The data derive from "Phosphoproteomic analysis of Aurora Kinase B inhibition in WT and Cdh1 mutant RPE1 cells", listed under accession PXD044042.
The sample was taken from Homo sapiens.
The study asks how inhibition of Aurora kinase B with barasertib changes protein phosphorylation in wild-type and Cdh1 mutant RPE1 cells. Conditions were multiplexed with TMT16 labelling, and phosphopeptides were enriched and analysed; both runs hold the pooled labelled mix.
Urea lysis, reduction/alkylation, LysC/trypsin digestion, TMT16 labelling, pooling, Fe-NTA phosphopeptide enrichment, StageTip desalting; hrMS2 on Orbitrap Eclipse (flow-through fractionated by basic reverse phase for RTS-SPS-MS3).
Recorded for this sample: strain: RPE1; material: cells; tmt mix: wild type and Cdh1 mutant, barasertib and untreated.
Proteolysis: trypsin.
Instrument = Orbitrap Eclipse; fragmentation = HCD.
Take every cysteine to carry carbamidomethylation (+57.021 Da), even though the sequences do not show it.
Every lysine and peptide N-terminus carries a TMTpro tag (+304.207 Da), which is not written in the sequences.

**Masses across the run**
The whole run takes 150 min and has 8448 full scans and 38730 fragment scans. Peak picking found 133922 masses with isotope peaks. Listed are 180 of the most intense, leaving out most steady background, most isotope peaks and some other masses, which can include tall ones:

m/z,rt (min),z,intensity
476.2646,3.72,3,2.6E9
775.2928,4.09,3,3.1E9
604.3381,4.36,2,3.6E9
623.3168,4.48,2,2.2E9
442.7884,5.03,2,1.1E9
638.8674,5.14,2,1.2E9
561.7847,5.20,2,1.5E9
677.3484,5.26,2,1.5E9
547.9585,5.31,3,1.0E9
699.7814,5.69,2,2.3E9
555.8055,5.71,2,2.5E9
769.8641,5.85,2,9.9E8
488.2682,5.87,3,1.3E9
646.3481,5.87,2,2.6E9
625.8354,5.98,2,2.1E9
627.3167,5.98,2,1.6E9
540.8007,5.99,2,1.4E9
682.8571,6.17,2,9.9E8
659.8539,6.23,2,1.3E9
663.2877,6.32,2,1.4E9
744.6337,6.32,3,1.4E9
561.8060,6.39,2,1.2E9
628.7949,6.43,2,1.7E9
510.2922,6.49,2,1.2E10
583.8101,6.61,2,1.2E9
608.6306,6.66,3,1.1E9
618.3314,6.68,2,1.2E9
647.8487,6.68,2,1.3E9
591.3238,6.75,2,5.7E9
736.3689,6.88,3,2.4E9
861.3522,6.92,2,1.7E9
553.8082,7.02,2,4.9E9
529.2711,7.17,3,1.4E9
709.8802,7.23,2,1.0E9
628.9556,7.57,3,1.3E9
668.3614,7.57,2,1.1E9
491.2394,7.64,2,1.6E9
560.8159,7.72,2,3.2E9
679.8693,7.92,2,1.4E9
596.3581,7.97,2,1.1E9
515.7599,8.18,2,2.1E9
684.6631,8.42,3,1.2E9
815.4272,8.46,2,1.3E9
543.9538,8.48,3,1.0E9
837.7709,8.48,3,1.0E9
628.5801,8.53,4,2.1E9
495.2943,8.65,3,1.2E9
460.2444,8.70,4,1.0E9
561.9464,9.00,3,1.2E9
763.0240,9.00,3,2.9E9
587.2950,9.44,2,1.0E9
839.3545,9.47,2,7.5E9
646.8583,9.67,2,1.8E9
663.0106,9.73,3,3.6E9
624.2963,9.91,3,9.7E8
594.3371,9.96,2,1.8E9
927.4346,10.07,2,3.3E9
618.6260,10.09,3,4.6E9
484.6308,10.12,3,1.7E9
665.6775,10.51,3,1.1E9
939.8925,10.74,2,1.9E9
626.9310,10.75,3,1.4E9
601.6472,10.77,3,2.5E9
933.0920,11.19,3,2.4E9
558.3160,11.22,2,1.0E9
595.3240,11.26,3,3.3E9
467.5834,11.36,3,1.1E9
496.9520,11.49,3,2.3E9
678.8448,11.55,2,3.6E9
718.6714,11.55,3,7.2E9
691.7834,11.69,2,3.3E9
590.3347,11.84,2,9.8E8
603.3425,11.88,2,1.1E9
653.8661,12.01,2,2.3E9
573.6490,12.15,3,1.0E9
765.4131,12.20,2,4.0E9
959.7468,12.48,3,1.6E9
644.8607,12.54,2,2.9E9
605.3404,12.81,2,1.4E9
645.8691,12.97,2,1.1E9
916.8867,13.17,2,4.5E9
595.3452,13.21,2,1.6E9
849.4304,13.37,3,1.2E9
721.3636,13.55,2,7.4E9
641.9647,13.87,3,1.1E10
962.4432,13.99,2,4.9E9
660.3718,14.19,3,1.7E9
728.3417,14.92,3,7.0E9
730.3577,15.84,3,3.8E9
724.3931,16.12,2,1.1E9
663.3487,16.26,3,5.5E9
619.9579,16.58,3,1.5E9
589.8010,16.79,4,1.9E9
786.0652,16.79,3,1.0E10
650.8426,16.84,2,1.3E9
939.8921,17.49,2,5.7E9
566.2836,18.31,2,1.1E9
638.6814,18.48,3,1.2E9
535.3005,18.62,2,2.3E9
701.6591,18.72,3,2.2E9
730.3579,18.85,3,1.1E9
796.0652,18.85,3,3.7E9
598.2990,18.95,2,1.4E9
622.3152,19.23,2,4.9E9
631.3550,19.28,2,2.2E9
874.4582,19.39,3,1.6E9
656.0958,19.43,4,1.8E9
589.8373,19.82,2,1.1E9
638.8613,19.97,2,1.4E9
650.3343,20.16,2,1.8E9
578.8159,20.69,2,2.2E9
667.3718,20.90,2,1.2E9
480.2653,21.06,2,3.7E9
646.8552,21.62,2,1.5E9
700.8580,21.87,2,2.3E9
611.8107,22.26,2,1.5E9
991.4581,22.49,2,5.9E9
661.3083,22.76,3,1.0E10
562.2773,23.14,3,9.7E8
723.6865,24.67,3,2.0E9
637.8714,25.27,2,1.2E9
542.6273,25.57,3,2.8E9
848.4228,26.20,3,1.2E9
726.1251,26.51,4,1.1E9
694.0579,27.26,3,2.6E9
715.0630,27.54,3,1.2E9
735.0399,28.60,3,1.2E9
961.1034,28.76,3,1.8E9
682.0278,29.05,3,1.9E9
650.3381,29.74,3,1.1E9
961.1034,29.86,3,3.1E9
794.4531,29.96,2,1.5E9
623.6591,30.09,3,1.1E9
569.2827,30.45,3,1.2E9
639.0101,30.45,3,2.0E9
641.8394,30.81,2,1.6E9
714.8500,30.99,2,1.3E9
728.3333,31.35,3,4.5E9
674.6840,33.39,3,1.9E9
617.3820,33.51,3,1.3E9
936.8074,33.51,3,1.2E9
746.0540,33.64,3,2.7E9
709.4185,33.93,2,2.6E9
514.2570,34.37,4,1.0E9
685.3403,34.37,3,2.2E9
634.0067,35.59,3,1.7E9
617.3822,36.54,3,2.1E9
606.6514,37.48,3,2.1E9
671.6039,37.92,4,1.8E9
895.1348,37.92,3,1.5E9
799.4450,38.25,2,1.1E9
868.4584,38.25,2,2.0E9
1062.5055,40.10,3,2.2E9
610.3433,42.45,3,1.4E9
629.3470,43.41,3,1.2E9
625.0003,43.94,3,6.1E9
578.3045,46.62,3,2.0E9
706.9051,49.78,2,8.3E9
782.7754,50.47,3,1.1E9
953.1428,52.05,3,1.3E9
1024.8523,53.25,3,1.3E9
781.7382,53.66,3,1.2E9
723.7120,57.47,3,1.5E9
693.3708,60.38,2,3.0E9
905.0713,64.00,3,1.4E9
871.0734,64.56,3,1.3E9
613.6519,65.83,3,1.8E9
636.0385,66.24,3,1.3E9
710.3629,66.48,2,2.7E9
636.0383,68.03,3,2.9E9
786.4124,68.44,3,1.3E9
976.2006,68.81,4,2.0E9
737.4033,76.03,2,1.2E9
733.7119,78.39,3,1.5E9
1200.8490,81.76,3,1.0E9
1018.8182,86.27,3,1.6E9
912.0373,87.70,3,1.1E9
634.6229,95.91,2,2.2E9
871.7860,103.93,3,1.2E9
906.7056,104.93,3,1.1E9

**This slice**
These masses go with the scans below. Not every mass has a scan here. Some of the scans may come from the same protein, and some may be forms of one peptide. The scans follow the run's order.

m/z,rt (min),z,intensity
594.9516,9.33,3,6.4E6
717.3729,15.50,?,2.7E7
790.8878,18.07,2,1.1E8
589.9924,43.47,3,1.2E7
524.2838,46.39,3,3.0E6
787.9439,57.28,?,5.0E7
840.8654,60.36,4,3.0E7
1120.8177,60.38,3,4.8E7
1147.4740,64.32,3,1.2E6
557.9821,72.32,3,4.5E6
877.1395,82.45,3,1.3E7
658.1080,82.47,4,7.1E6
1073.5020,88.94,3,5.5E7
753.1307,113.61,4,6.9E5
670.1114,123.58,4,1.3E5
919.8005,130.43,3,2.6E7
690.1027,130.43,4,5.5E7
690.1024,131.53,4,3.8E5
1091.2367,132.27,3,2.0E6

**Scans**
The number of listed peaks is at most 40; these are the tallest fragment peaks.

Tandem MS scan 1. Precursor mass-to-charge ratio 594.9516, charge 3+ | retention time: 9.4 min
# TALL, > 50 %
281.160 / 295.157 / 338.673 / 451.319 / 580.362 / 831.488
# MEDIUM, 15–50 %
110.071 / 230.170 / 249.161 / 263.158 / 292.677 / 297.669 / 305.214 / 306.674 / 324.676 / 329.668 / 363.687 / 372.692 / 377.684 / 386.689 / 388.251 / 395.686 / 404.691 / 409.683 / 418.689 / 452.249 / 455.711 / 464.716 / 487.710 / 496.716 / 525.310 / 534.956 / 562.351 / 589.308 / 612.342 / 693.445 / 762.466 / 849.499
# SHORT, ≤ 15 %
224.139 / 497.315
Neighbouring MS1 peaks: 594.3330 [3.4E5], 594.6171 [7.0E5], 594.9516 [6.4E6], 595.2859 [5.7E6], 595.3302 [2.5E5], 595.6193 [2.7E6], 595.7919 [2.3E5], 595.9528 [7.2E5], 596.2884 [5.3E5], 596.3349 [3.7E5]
Candidate: M(ox)HSCSS(ph)LEK
Reliability: 0.90
Next best: M(ox)HSCS(ph)SLEK 0.05
Localization is not certain.
Protein: Dystonin (DST, Q03001)
Fragment ions (first sequence):
* 110.071 = imm(H)
* 295.157 = b2++
* 305.214 = cleaved tag
* 329.668 = b3-H2O++
* 338.673 = b3++
* 409.683 = b4-H2O++
* 418.689 = b4++
* 451.319 = y1
* 452.249 = b1
* 496.716 = b6-H3PO4++
* 525.310 = b2-CH4SO
* 562.351 = y2-H2O
* 580.362 = y2
* 589.308 = b2
* 612.342 = b3-CH4SO
* 693.445 = y3
* 762.466 = y4-H3PO4
* 849.499 = y5-H3PO4

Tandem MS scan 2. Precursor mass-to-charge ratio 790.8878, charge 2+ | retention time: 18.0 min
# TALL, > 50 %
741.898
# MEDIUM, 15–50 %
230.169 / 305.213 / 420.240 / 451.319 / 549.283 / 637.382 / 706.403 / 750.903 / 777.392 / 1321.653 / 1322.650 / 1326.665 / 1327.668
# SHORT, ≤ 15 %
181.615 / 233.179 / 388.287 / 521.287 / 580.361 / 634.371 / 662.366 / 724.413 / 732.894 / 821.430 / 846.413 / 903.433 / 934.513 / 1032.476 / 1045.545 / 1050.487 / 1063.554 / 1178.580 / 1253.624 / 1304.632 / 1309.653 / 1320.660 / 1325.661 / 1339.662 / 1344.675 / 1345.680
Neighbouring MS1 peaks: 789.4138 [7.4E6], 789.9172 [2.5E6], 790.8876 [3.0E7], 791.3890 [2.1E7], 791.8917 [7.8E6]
Candidate: DELDS(ph)GEK
Reliability: 0.99
Protein: Dystonin (DST, Q03001)
Fragment ions:
* 305.213 = cleaved tag
* 420.240 = b1
* 451.319 = y1
* 521.287 = a2
* 549.283 = b2
* 580.361 = y2
* 634.371 = a3
* 637.382 = y3
* 662.366 = b3
* 706.403 = y4-H3PO4
* 741.898 = p-H3PO4++
* 777.392 = b4
* 821.430 = y5-H3PO4
* 846.413 = b5-H3PO4
* 903.433 = b6-H3PO4
* 934.513 = y6-H3PO4
* 1063.554 = y7-H3PO4

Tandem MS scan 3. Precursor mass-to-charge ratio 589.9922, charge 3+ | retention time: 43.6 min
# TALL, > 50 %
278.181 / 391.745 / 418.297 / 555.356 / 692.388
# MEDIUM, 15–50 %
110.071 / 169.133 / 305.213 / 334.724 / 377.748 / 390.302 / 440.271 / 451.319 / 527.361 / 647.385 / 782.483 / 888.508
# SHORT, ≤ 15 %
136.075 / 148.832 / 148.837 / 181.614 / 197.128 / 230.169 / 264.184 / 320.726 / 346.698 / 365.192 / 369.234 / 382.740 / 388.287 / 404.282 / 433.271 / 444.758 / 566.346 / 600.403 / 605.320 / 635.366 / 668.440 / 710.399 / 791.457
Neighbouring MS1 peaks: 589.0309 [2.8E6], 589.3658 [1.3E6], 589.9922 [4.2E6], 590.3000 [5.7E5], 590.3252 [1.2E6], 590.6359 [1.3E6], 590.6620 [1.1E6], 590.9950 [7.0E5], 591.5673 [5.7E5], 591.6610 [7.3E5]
Candidate: IHLNPVGS(ph)DK
Reliability: 0.99
Protein: Dystonin (DST, Q03001)
Fragment ions:
* 110.071 = imm(H)
* 169.133 = internal PV-CO
* 197.128 = internal PV
* 278.181 = b2++
* 305.213 = cleaved tag
* 334.724 = b3++
* 346.698 = y4-H3PO4++
* 365.192 = internal HLN
* 382.740 = b4-H2O++
* 390.302 = a1
* 391.745 = b4++
* 418.297 = b1
* 440.271 = b5++
* 444.758 = y6-H3PO4++
* 451.319 = y1
* 527.361 = a2
* 555.356 = b2
* 566.346 = y2
* 635.366 = y3-H3PO4
* 668.440 = b3
* 692.388 = y4-H3PO4
* 782.483 = b4
* 791.457 = y5-H3PO4
* 888.508 = y6-H3PO4

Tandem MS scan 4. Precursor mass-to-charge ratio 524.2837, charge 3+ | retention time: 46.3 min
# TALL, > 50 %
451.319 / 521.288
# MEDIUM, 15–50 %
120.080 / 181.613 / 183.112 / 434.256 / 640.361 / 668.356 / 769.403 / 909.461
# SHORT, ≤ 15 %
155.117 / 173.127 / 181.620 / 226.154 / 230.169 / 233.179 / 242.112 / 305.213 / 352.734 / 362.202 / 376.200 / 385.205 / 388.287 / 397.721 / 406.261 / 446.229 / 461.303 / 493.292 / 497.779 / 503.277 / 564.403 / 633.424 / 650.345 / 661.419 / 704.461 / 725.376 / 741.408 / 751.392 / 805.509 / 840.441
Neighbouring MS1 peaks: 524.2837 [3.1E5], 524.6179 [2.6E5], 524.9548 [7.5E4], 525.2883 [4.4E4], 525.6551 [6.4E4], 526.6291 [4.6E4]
Candidate: ESFTAS(ph)LK
Reliability: 0.99
Protein: Dystonin (DST, Q03001)
Fragment ions:
* 120.080 = imm(F)
* 305.213 = cleaved tag
* 352.734 = y4-H3PO4++
* 406.261 = a1
* 434.256 = b1
* 451.319 = y1
* 493.292 = a2
* 503.277 = b2-H2O
* 521.288 = b2
* 564.403 = y2
* 633.424 = y3-H3PO4
* 640.361 = a3
* 650.345 = b3-H2O
* 668.356 = b3
* 704.461 = y4-H3PO4
* 741.408 = a4
* 751.392 = b4-H2O
* 769.403 = b4
* 805.509 = y5-H3PO4
* 840.441 = b5
* 909.461 = b6-H3PO4

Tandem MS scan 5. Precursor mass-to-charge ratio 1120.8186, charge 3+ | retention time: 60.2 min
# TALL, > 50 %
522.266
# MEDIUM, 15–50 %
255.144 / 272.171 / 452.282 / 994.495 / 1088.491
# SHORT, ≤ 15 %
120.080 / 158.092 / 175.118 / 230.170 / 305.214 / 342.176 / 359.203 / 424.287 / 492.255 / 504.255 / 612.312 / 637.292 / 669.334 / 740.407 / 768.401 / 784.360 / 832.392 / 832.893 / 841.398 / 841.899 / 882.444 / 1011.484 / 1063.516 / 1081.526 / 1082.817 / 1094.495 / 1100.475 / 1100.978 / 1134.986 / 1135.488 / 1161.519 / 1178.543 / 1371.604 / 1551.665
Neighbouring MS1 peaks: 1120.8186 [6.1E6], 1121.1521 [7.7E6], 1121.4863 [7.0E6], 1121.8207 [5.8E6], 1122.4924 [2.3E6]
Candidate: FCGVNETENEDNTNRDS(ph)PIFDYSPR
Reliability: 0.95
Protein: Dystonin (DST, Q03001)
Fragment ions:
* 120.080 = imm(F)
* 158.092 = y1-NH3
* 175.118 = y1
* 255.144 = y2-NH3
* 272.171 = y2
* 305.214 = cleaved tag
* 342.176 = y3-NH3
* 359.203 = y3
* 424.287 = a1
* 452.282 = b1
* 504.255 = y4-H2O
* 522.266 = y4
* 612.312 = b2
* 637.292 = y5
* 669.334 = b3
* 740.407 = a4
* 768.401 = b4
* 784.360 = y6
* 832.392 = y14-H3PO4++
* 832.893 = y14-H3PO4++ isotope
* 882.444 = b5
* 994.495 = y8
* 1011.484 = b6
* 1063.516 = y9-H3PO4
* 1100.475 = b16++
* 1100.978 = b16++ isotope
* 1134.986 = b17-H3PO4++
* 1135.488 = b17-H3PO4++ isotope
* 1178.543 = y10-H3PO4

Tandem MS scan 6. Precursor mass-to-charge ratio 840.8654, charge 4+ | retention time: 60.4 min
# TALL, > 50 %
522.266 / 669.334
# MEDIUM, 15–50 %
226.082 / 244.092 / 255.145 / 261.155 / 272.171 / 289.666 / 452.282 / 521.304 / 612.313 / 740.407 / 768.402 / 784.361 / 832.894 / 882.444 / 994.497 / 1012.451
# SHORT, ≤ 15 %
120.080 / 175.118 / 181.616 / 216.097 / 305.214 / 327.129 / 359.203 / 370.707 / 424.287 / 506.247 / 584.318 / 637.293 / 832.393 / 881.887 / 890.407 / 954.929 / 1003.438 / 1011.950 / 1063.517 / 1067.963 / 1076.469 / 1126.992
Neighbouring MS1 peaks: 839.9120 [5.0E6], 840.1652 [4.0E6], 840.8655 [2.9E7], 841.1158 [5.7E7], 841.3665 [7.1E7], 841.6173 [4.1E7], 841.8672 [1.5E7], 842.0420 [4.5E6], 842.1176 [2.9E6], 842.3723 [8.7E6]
Same neutral mass as scan 5, at another charge and at about the same time. Recurring here: scan 5's b5, y1, y2, y3, y4, y5, y6 and y8.
Candidate: FCGVNETENEDNTNRDS(ph)PIFDYSPR
Reliability: 0.95
Protein: Dystonin (DST, Q03001)
Fragment ions:
* 120.080 = imm(F)
* 175.118 = y1
* 216.097 = internal NT
* 226.082 = internal NE-H2O
* 244.092 = internal NE
* 255.145 = y2-NH3
* 272.171 = y2
* 305.214 = cleaved tag
* 359.203 = y3
* 424.287 = a1
* 452.282 = b1
* 522.266 = y4
* 584.318 = a2
* 612.313 = b2
* 637.293 = y5
* 669.334 = b3
* 740.407 = a4
* 768.402 = b4
* 784.361 = y6
* 832.393 = y14-H3PO4++
* 882.444 = b5
* 994.497 = y8
* 1063.517 = y9-H3PO4

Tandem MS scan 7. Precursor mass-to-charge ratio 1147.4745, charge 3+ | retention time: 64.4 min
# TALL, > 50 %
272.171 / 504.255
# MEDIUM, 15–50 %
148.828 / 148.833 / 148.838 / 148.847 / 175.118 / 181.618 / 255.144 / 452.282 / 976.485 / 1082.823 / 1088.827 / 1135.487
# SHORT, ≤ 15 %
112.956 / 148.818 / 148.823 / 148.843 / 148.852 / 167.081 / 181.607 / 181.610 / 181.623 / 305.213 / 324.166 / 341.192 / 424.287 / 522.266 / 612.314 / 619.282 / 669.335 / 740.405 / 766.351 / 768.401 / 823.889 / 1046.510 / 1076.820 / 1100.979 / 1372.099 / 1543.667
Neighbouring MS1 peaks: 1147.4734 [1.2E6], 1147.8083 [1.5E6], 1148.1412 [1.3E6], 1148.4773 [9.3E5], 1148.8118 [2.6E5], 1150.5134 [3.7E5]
Relative to scan 5, the neutral mass is about 79.97 Da heavier. Recurring here: that scan's b1, b2, b3, b4, y1 and y2.
Candidate: FCGVNETENEDNTNRDS(ph)PIFDYS(ph)PR
Reliability: 0.75
Next best: FCGVNET(ph)ENEDNTNRDSPIFDYS(ph)PR 0.10; another sequence or form 0.15
Localization is not certain.
Protein: Dystonin (DST, Q03001)
Fragment ions (first sequence):
* 175.118 = y1
* 255.144 = y2-NH3
* 272.171 = y2
* 305.213 = cleaved tag
* 341.192 = y3-H3PO4
* 424.287 = a1
* 452.282 = b1
* 504.255 = y4-H3PO4
* 612.314 = b2
* 619.282 = y5-H3PO4
* 669.335 = b3
* 740.405 = a4
* 766.351 = y6-H3PO4
* 768.401 = b4
* 976.485 = y8-H3PO4

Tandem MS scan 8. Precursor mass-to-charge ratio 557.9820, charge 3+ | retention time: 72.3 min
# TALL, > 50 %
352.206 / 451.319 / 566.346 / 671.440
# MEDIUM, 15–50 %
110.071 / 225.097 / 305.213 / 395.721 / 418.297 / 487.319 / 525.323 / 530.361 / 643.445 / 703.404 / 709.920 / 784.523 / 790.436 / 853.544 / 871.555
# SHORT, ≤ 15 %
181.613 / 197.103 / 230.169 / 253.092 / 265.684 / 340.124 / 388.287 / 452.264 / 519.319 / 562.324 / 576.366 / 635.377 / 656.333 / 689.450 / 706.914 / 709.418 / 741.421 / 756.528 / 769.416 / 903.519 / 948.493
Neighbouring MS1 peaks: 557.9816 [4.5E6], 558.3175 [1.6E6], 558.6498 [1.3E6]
Candidate: LS(ph)ALLSHDK
Reliability: 0.99
Protein: Dystonin (DST, Q03001)
Fragment ions:
* 110.071 = imm(H)
* 197.103 = internal SH-CO
* 225.097 = internal SH
* 253.092 = internal HD
* 305.213 = cleaved tag
* 340.124 = internal SHD
* 352.206 = y3++
* 395.721 = y4++
* 418.297 = b1
* 451.319 = y1
* 452.264 = y5++
* 487.319 = b2-H3PO4
* 525.323 = p-H3PO4+++
* 562.324 = b8-H3PO4++
* 566.346 = y2
* 656.333 = b3
* 671.440 = b4-H3PO4
* 703.404 = y3
* 741.421 = a4
* 769.416 = b4
* 784.523 = b5-H3PO4
* 790.436 = y4
* 871.555 = b6-H3PO4
* 903.519 = y5

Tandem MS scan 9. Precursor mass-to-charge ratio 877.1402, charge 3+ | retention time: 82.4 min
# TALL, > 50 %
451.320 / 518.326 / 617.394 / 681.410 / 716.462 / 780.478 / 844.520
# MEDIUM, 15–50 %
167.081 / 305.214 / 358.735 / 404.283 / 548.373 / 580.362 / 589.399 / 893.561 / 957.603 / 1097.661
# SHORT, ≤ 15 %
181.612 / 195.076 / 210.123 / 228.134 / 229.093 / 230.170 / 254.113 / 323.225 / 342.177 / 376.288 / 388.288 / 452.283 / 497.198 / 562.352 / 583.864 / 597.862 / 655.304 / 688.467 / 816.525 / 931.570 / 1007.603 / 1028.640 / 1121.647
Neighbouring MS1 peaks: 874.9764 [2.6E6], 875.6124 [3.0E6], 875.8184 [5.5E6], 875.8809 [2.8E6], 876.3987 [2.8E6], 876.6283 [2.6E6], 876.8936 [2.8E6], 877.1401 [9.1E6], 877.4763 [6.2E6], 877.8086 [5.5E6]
Candidate: VNVVQLAS(ph)PSENNLVTEK
Reliability: 0.95
Protein: Dystonin (DST, Q03001)
Fragment ions:
* 228.134 = internal VQ
* 229.093 = internal NN
* 305.214 = cleaved tag
* 342.177 = internal NNL
* 376.288 = a1
* 404.283 = b1
* 451.320 = y1
* 518.326 = b2
* 562.352 = y2-H2O
* 580.362 = y2
* 589.399 = a3
* 617.394 = b3
* 655.304 = internal PSENNL
* 681.410 = y3
* 688.467 = a4
* 716.462 = b4
* 780.478 = y4
* 816.525 = a5
* 844.520 = b5
* 893.561 = y5
* 957.603 = b6
* 1007.603 = y6
* 1028.640 = b7
* 1097.661 = b8-H3PO4
* 1121.647 = y7

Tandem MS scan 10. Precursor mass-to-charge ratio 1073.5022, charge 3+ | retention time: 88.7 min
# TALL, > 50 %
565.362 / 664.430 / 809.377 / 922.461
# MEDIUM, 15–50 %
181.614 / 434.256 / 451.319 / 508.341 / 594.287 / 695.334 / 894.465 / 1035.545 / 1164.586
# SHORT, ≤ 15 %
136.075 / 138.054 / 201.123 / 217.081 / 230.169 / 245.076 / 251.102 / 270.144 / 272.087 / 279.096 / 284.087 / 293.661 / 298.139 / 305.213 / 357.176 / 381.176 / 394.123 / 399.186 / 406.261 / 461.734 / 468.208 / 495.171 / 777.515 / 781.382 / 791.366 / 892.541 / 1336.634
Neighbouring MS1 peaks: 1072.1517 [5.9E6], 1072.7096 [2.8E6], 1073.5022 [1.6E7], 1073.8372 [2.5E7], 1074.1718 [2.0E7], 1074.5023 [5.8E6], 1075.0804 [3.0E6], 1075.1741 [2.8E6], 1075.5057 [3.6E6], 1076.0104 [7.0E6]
Candidate: ECTNILEGDES(ph)DSLTDYDIVGGK
Reliability: 0.25
Next best: ECTNILEGDESDS(ph)LTDYDIVGGK 0.25; ECTNILEGDESDSLT(ph)DYDIVGGK 0.25; ECTNILEGDESDSLTDY(ph)DIVGGK 0.20
Localization is not certain.
Protein: Dystonin (DST, Q03001)
Fragment ions (first sequence):
* 136.075 = imm(Y)
* 201.123 = internal SL
* 217.081 = internal TD
* 245.076 = internal DE
* 251.102 = internal DY-CO
* 279.096 = internal DY
* 305.213 = cleaved tag
* 394.123 = internal DYD
* 406.261 = a1
* 434.256 = b1
* 451.319 = y1
* 495.171 = internal TDYD
* 508.341 = y2
* 565.362 = y3
* 594.287 = b2
* 664.430 = y4
* 695.334 = b3
* 777.515 = y5
* 781.382 = a4
* 791.366 = b4-H2O
* 809.377 = b4
* 892.541 = y6
* 894.465 = a5
* 922.461 = b5
* 1035.545 = b6
* 1164.586 = b7
* 1336.634 = b9

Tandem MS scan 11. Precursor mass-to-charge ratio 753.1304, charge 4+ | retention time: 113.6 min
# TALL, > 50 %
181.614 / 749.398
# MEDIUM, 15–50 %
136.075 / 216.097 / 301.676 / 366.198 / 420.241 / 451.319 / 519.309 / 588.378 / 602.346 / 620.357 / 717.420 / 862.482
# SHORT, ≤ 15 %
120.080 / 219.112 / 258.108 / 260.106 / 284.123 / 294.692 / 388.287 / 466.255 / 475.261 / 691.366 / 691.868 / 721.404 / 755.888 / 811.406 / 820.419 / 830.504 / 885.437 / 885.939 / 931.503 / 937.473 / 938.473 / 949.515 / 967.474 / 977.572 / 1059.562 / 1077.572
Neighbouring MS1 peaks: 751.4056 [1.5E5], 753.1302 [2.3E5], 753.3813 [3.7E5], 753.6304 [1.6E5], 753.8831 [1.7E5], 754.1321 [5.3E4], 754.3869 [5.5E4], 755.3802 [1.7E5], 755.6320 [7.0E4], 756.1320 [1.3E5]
Candidate: DVTELSQYMQESTSEFLEHK
Reliability: 0.99
Protein: Dystonin (DST, Q03001)
Fragment ions:
* 120.080 = imm(F)
* 136.075 = imm(Y)
* 216.097 = internal SQ
* 258.108 = internal QE
* 260.106 = internal MQ
* 294.692 = y2++
* 420.241 = b1
* 451.319 = y1
* 519.309 = b2
* 588.378 = y2
* 602.346 = b3-H2O
* 620.357 = b3
* 691.366 = y9++
* 691.868 = y9++ isotope
* 717.420 = y3
* 721.404 = a4
* 749.398 = b4
* 755.888 = y10++
* 811.406 = y11-NH3++
* 830.504 = y4
* 862.482 = b5
* 885.437 = y12++
* 885.939 = y12++ isotope
* 931.503 = b6-H2O
* 949.515 = b6
* 977.572 = y5
* 1059.562 = b7-H2O
* 1077.572 = b7

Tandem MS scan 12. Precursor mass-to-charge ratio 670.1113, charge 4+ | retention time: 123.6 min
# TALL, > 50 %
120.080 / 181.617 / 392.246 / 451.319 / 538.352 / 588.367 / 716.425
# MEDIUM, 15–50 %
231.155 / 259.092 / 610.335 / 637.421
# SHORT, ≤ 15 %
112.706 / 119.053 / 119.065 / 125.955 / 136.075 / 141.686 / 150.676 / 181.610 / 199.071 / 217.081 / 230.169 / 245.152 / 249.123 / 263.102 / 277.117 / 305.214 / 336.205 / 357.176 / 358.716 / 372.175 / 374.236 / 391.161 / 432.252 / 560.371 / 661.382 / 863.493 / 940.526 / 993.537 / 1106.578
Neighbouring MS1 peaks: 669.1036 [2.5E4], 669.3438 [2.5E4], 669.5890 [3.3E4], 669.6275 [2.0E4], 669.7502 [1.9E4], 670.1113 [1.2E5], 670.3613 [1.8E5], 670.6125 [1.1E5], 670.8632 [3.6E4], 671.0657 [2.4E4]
Candidate: SPVQFENLEEIFDTSVSK
Reliability: 0.99
Protein: Dystonin (DST, Q03001)
Fragment ions:
* 120.080 = imm(F)
* 199.071 = internal DT-H2O
* 217.081 = internal DT
* 249.123 = internal FE-CO
* 259.092 = internal EE
* 263.102 = internal FD
* 277.117 = internal FE
* 305.214 = cleaved tag
* 357.176 = internal ENL
* 372.175 = internal LEE
* 391.161 = internal FEN
* 392.246 = b1
* 451.319 = y1
* 538.352 = y2
* 560.371 = a3
* 588.367 = b3
* 637.421 = y3
* 716.425 = b4
* 863.493 = b5
* 940.526 = y6
* 1106.578 = b7

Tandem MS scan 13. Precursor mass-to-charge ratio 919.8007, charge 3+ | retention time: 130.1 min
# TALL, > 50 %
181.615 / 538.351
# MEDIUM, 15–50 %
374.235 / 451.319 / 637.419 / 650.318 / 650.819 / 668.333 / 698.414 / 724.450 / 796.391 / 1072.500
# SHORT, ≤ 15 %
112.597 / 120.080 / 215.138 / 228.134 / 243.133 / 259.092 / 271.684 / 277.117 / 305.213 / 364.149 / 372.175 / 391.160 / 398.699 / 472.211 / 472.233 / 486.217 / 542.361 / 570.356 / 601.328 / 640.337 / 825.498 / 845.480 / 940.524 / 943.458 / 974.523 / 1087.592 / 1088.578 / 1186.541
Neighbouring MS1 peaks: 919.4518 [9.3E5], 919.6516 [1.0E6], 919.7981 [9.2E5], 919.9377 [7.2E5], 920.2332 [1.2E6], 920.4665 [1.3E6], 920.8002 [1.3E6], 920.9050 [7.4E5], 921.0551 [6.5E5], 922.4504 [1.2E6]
Relative to scan 12, the neutral mass is about 79.96 Da heavier. Shared peaks include that scan's y1, y2, y3 and y6. Shifted by that mass: that scan's b1 to 472.211, b3 to 668.333, b4 to 796.391, b5 to 943.458, b7 to 1186.541.
Candidate: S(ph)PVQFENLEEIFDTSVSK
Reliability: 0.99
Protein: Dystonin (DST, Q03001)
Fragment ions:
* 120.080 = imm(F)
* 215.138 = internal LE-CO
* 228.134 = internal VQ
* 243.133 = internal LE
* 259.092 = internal EE
* 277.117 = internal FE
* 305.213 = cleaved tag
* 364.149 = internal FDT
* 372.175 = internal LEE
* 391.160 = internal FEN
* 451.319 = y1
* 472.211 = b1
* 486.217 = internal ENLE
* 538.351 = y2
* 570.356 = b3-H3PO4
* 637.419 = y3
* 640.337 = a3
* 650.318 = b3-H2O
* 668.333 = b3
* 698.414 = b4-H3PO4
* 724.450 = y4
* 796.391 = b4
* 825.498 = y5
* 845.480 = b5-H3PO4
* 940.524 = y6
* 943.458 = b5
* 974.523 = b6-H3PO4
* 1072.500 = b6
* 1087.592 = y7
* 1186.541 = b7

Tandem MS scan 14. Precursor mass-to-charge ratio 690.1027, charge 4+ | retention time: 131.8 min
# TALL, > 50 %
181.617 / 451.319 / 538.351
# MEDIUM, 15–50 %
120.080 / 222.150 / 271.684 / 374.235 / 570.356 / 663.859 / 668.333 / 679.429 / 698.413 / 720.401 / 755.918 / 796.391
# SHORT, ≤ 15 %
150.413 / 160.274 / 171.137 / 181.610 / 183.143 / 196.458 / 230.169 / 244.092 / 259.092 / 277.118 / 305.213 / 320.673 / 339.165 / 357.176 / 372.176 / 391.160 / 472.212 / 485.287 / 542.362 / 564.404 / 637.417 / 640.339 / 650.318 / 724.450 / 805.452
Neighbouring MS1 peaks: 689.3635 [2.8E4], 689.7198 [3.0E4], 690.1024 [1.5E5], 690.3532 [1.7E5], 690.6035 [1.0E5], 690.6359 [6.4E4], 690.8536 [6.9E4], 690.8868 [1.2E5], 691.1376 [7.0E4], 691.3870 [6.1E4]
Same neutral mass as scan 13, in a different charge state, but 2 min later. Recurring here: scan 13's b1, b3, b4, y1, y2, y3 and y4.
Candidate: S(ph)PVQFENLEEIFDTSVSK
Reliability: 0.90
Protein: Dystonin (DST, Q03001)
Fragment ions:
* 120.080 = imm(F)
* 244.092 = internal EN
* 259.092 = internal EE
* 277.118 = internal FE
* 305.213 = cleaved tag
* 339.165 = internal ENL-H2O
* 357.176 = internal ENL
* 372.176 = internal LEE
* 391.160 = internal FEN
* 451.319 = y1
* 472.212 = b1
* 538.351 = y2
* 570.356 = b3-H3PO4
* 637.417 = y3
* 640.339 = a3
* 650.318 = b3-H2O
* 668.333 = b3
* 698.413 = b4-H3PO4
* 724.450 = y4
* 796.391 = b4

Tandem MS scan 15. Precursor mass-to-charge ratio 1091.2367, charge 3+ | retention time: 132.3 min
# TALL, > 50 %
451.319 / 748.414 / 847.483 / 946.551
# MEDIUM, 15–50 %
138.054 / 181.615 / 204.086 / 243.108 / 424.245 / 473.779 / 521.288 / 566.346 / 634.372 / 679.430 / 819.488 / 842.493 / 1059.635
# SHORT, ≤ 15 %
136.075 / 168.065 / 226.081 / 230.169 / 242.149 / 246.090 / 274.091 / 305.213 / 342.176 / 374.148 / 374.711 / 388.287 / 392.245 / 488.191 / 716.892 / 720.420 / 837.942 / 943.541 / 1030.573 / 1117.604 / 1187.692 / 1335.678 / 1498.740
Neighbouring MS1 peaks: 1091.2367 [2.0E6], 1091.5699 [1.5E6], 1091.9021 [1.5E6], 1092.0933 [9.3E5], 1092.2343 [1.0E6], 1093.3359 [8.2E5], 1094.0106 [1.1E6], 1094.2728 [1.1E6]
Candidate: SELNVVLQNMNQVYSMSSTYIDK
Reliability: 0.99
Protein: Dystonin (DST, Q03001)
Fragment ions:
* 136.075 = imm(Y)
* 242.149 = internal LQ
* 243.108 = internal QN
* 246.090 = internal NM
* 305.213 = cleaved tag
* 342.176 = internal NQV
* 374.148 = internal QNM
* 392.245 = b1
* 451.319 = y1
* 488.191 = internal QNMN
* 521.288 = b2
* 566.346 = y2
* 634.372 = b3
* 679.430 = y3
* 720.420 = a4
* 748.414 = b4
* 819.488 = a5
* 842.493 = y4
* 847.483 = b5
* 943.541 = y5
* 946.551 = b6
* 1030.573 = y6
* 1059.635 = b7
* 1117.604 = y7
* 1187.692 = b8
* 1335.678 = y9
* 1498.740 = y10

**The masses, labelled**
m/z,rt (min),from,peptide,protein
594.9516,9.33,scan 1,M(ox)HSCSS(ph)LEK (site uncertain),DST
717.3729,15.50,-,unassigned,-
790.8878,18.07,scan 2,DELDS(ph)GEK,DST
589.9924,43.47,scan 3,IHLNPVGS(ph)DK,DST
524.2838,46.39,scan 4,ESFTAS(ph)LK,DST
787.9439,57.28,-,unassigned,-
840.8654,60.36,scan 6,FCGVNETENEDNTNRDS(ph)PIFDYSPR,DST
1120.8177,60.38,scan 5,FCGVNETENEDNTNRDS(ph)PIFDYSPR,DST
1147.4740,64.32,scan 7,FCGVNETENEDNTNRDS(ph)PIFDYS(ph)PR (site uncertain),DST
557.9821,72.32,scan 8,LS(ph)ALLSHDK,DST
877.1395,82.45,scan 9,VNVVQLAS(ph)PSENNLVTEK,DST
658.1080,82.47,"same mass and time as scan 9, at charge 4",VNVVQLAS(ph)PSENNLVTEK,DST
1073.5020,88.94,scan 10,ECTNILEGDES(ph)DSLTDYDIVGGK (site uncertain),DST
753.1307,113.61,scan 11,DVTELSQYMQESTSEFLEHK,DST
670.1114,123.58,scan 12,SPVQFENLEEIFDTSVSK,DST
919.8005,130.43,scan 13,S(ph)PVQFENLEEIFDTSVSK,DST
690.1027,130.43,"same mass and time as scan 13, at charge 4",S(ph)PVQFENLEEIFDTSVSK,DST
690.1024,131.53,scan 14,S(ph)PVQFENLEEIFDTSVSK,DST
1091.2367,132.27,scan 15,SELNVVLQNMNQVYSMSSTYIDK,DST

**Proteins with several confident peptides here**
- Scans 1, 2, 3, 4, 5, 6, 7, 8, 9, 10, 11, 12, 13, 14 and 15: 11 peptides of Dystonin (DST, Q03001). These scans cover residues 1148-1170, 2199-2232, 2487-2504, 2517-2547, 2652-2660, 2664-2681, 2919-2936 and 4298-4317 of its 7570 residues.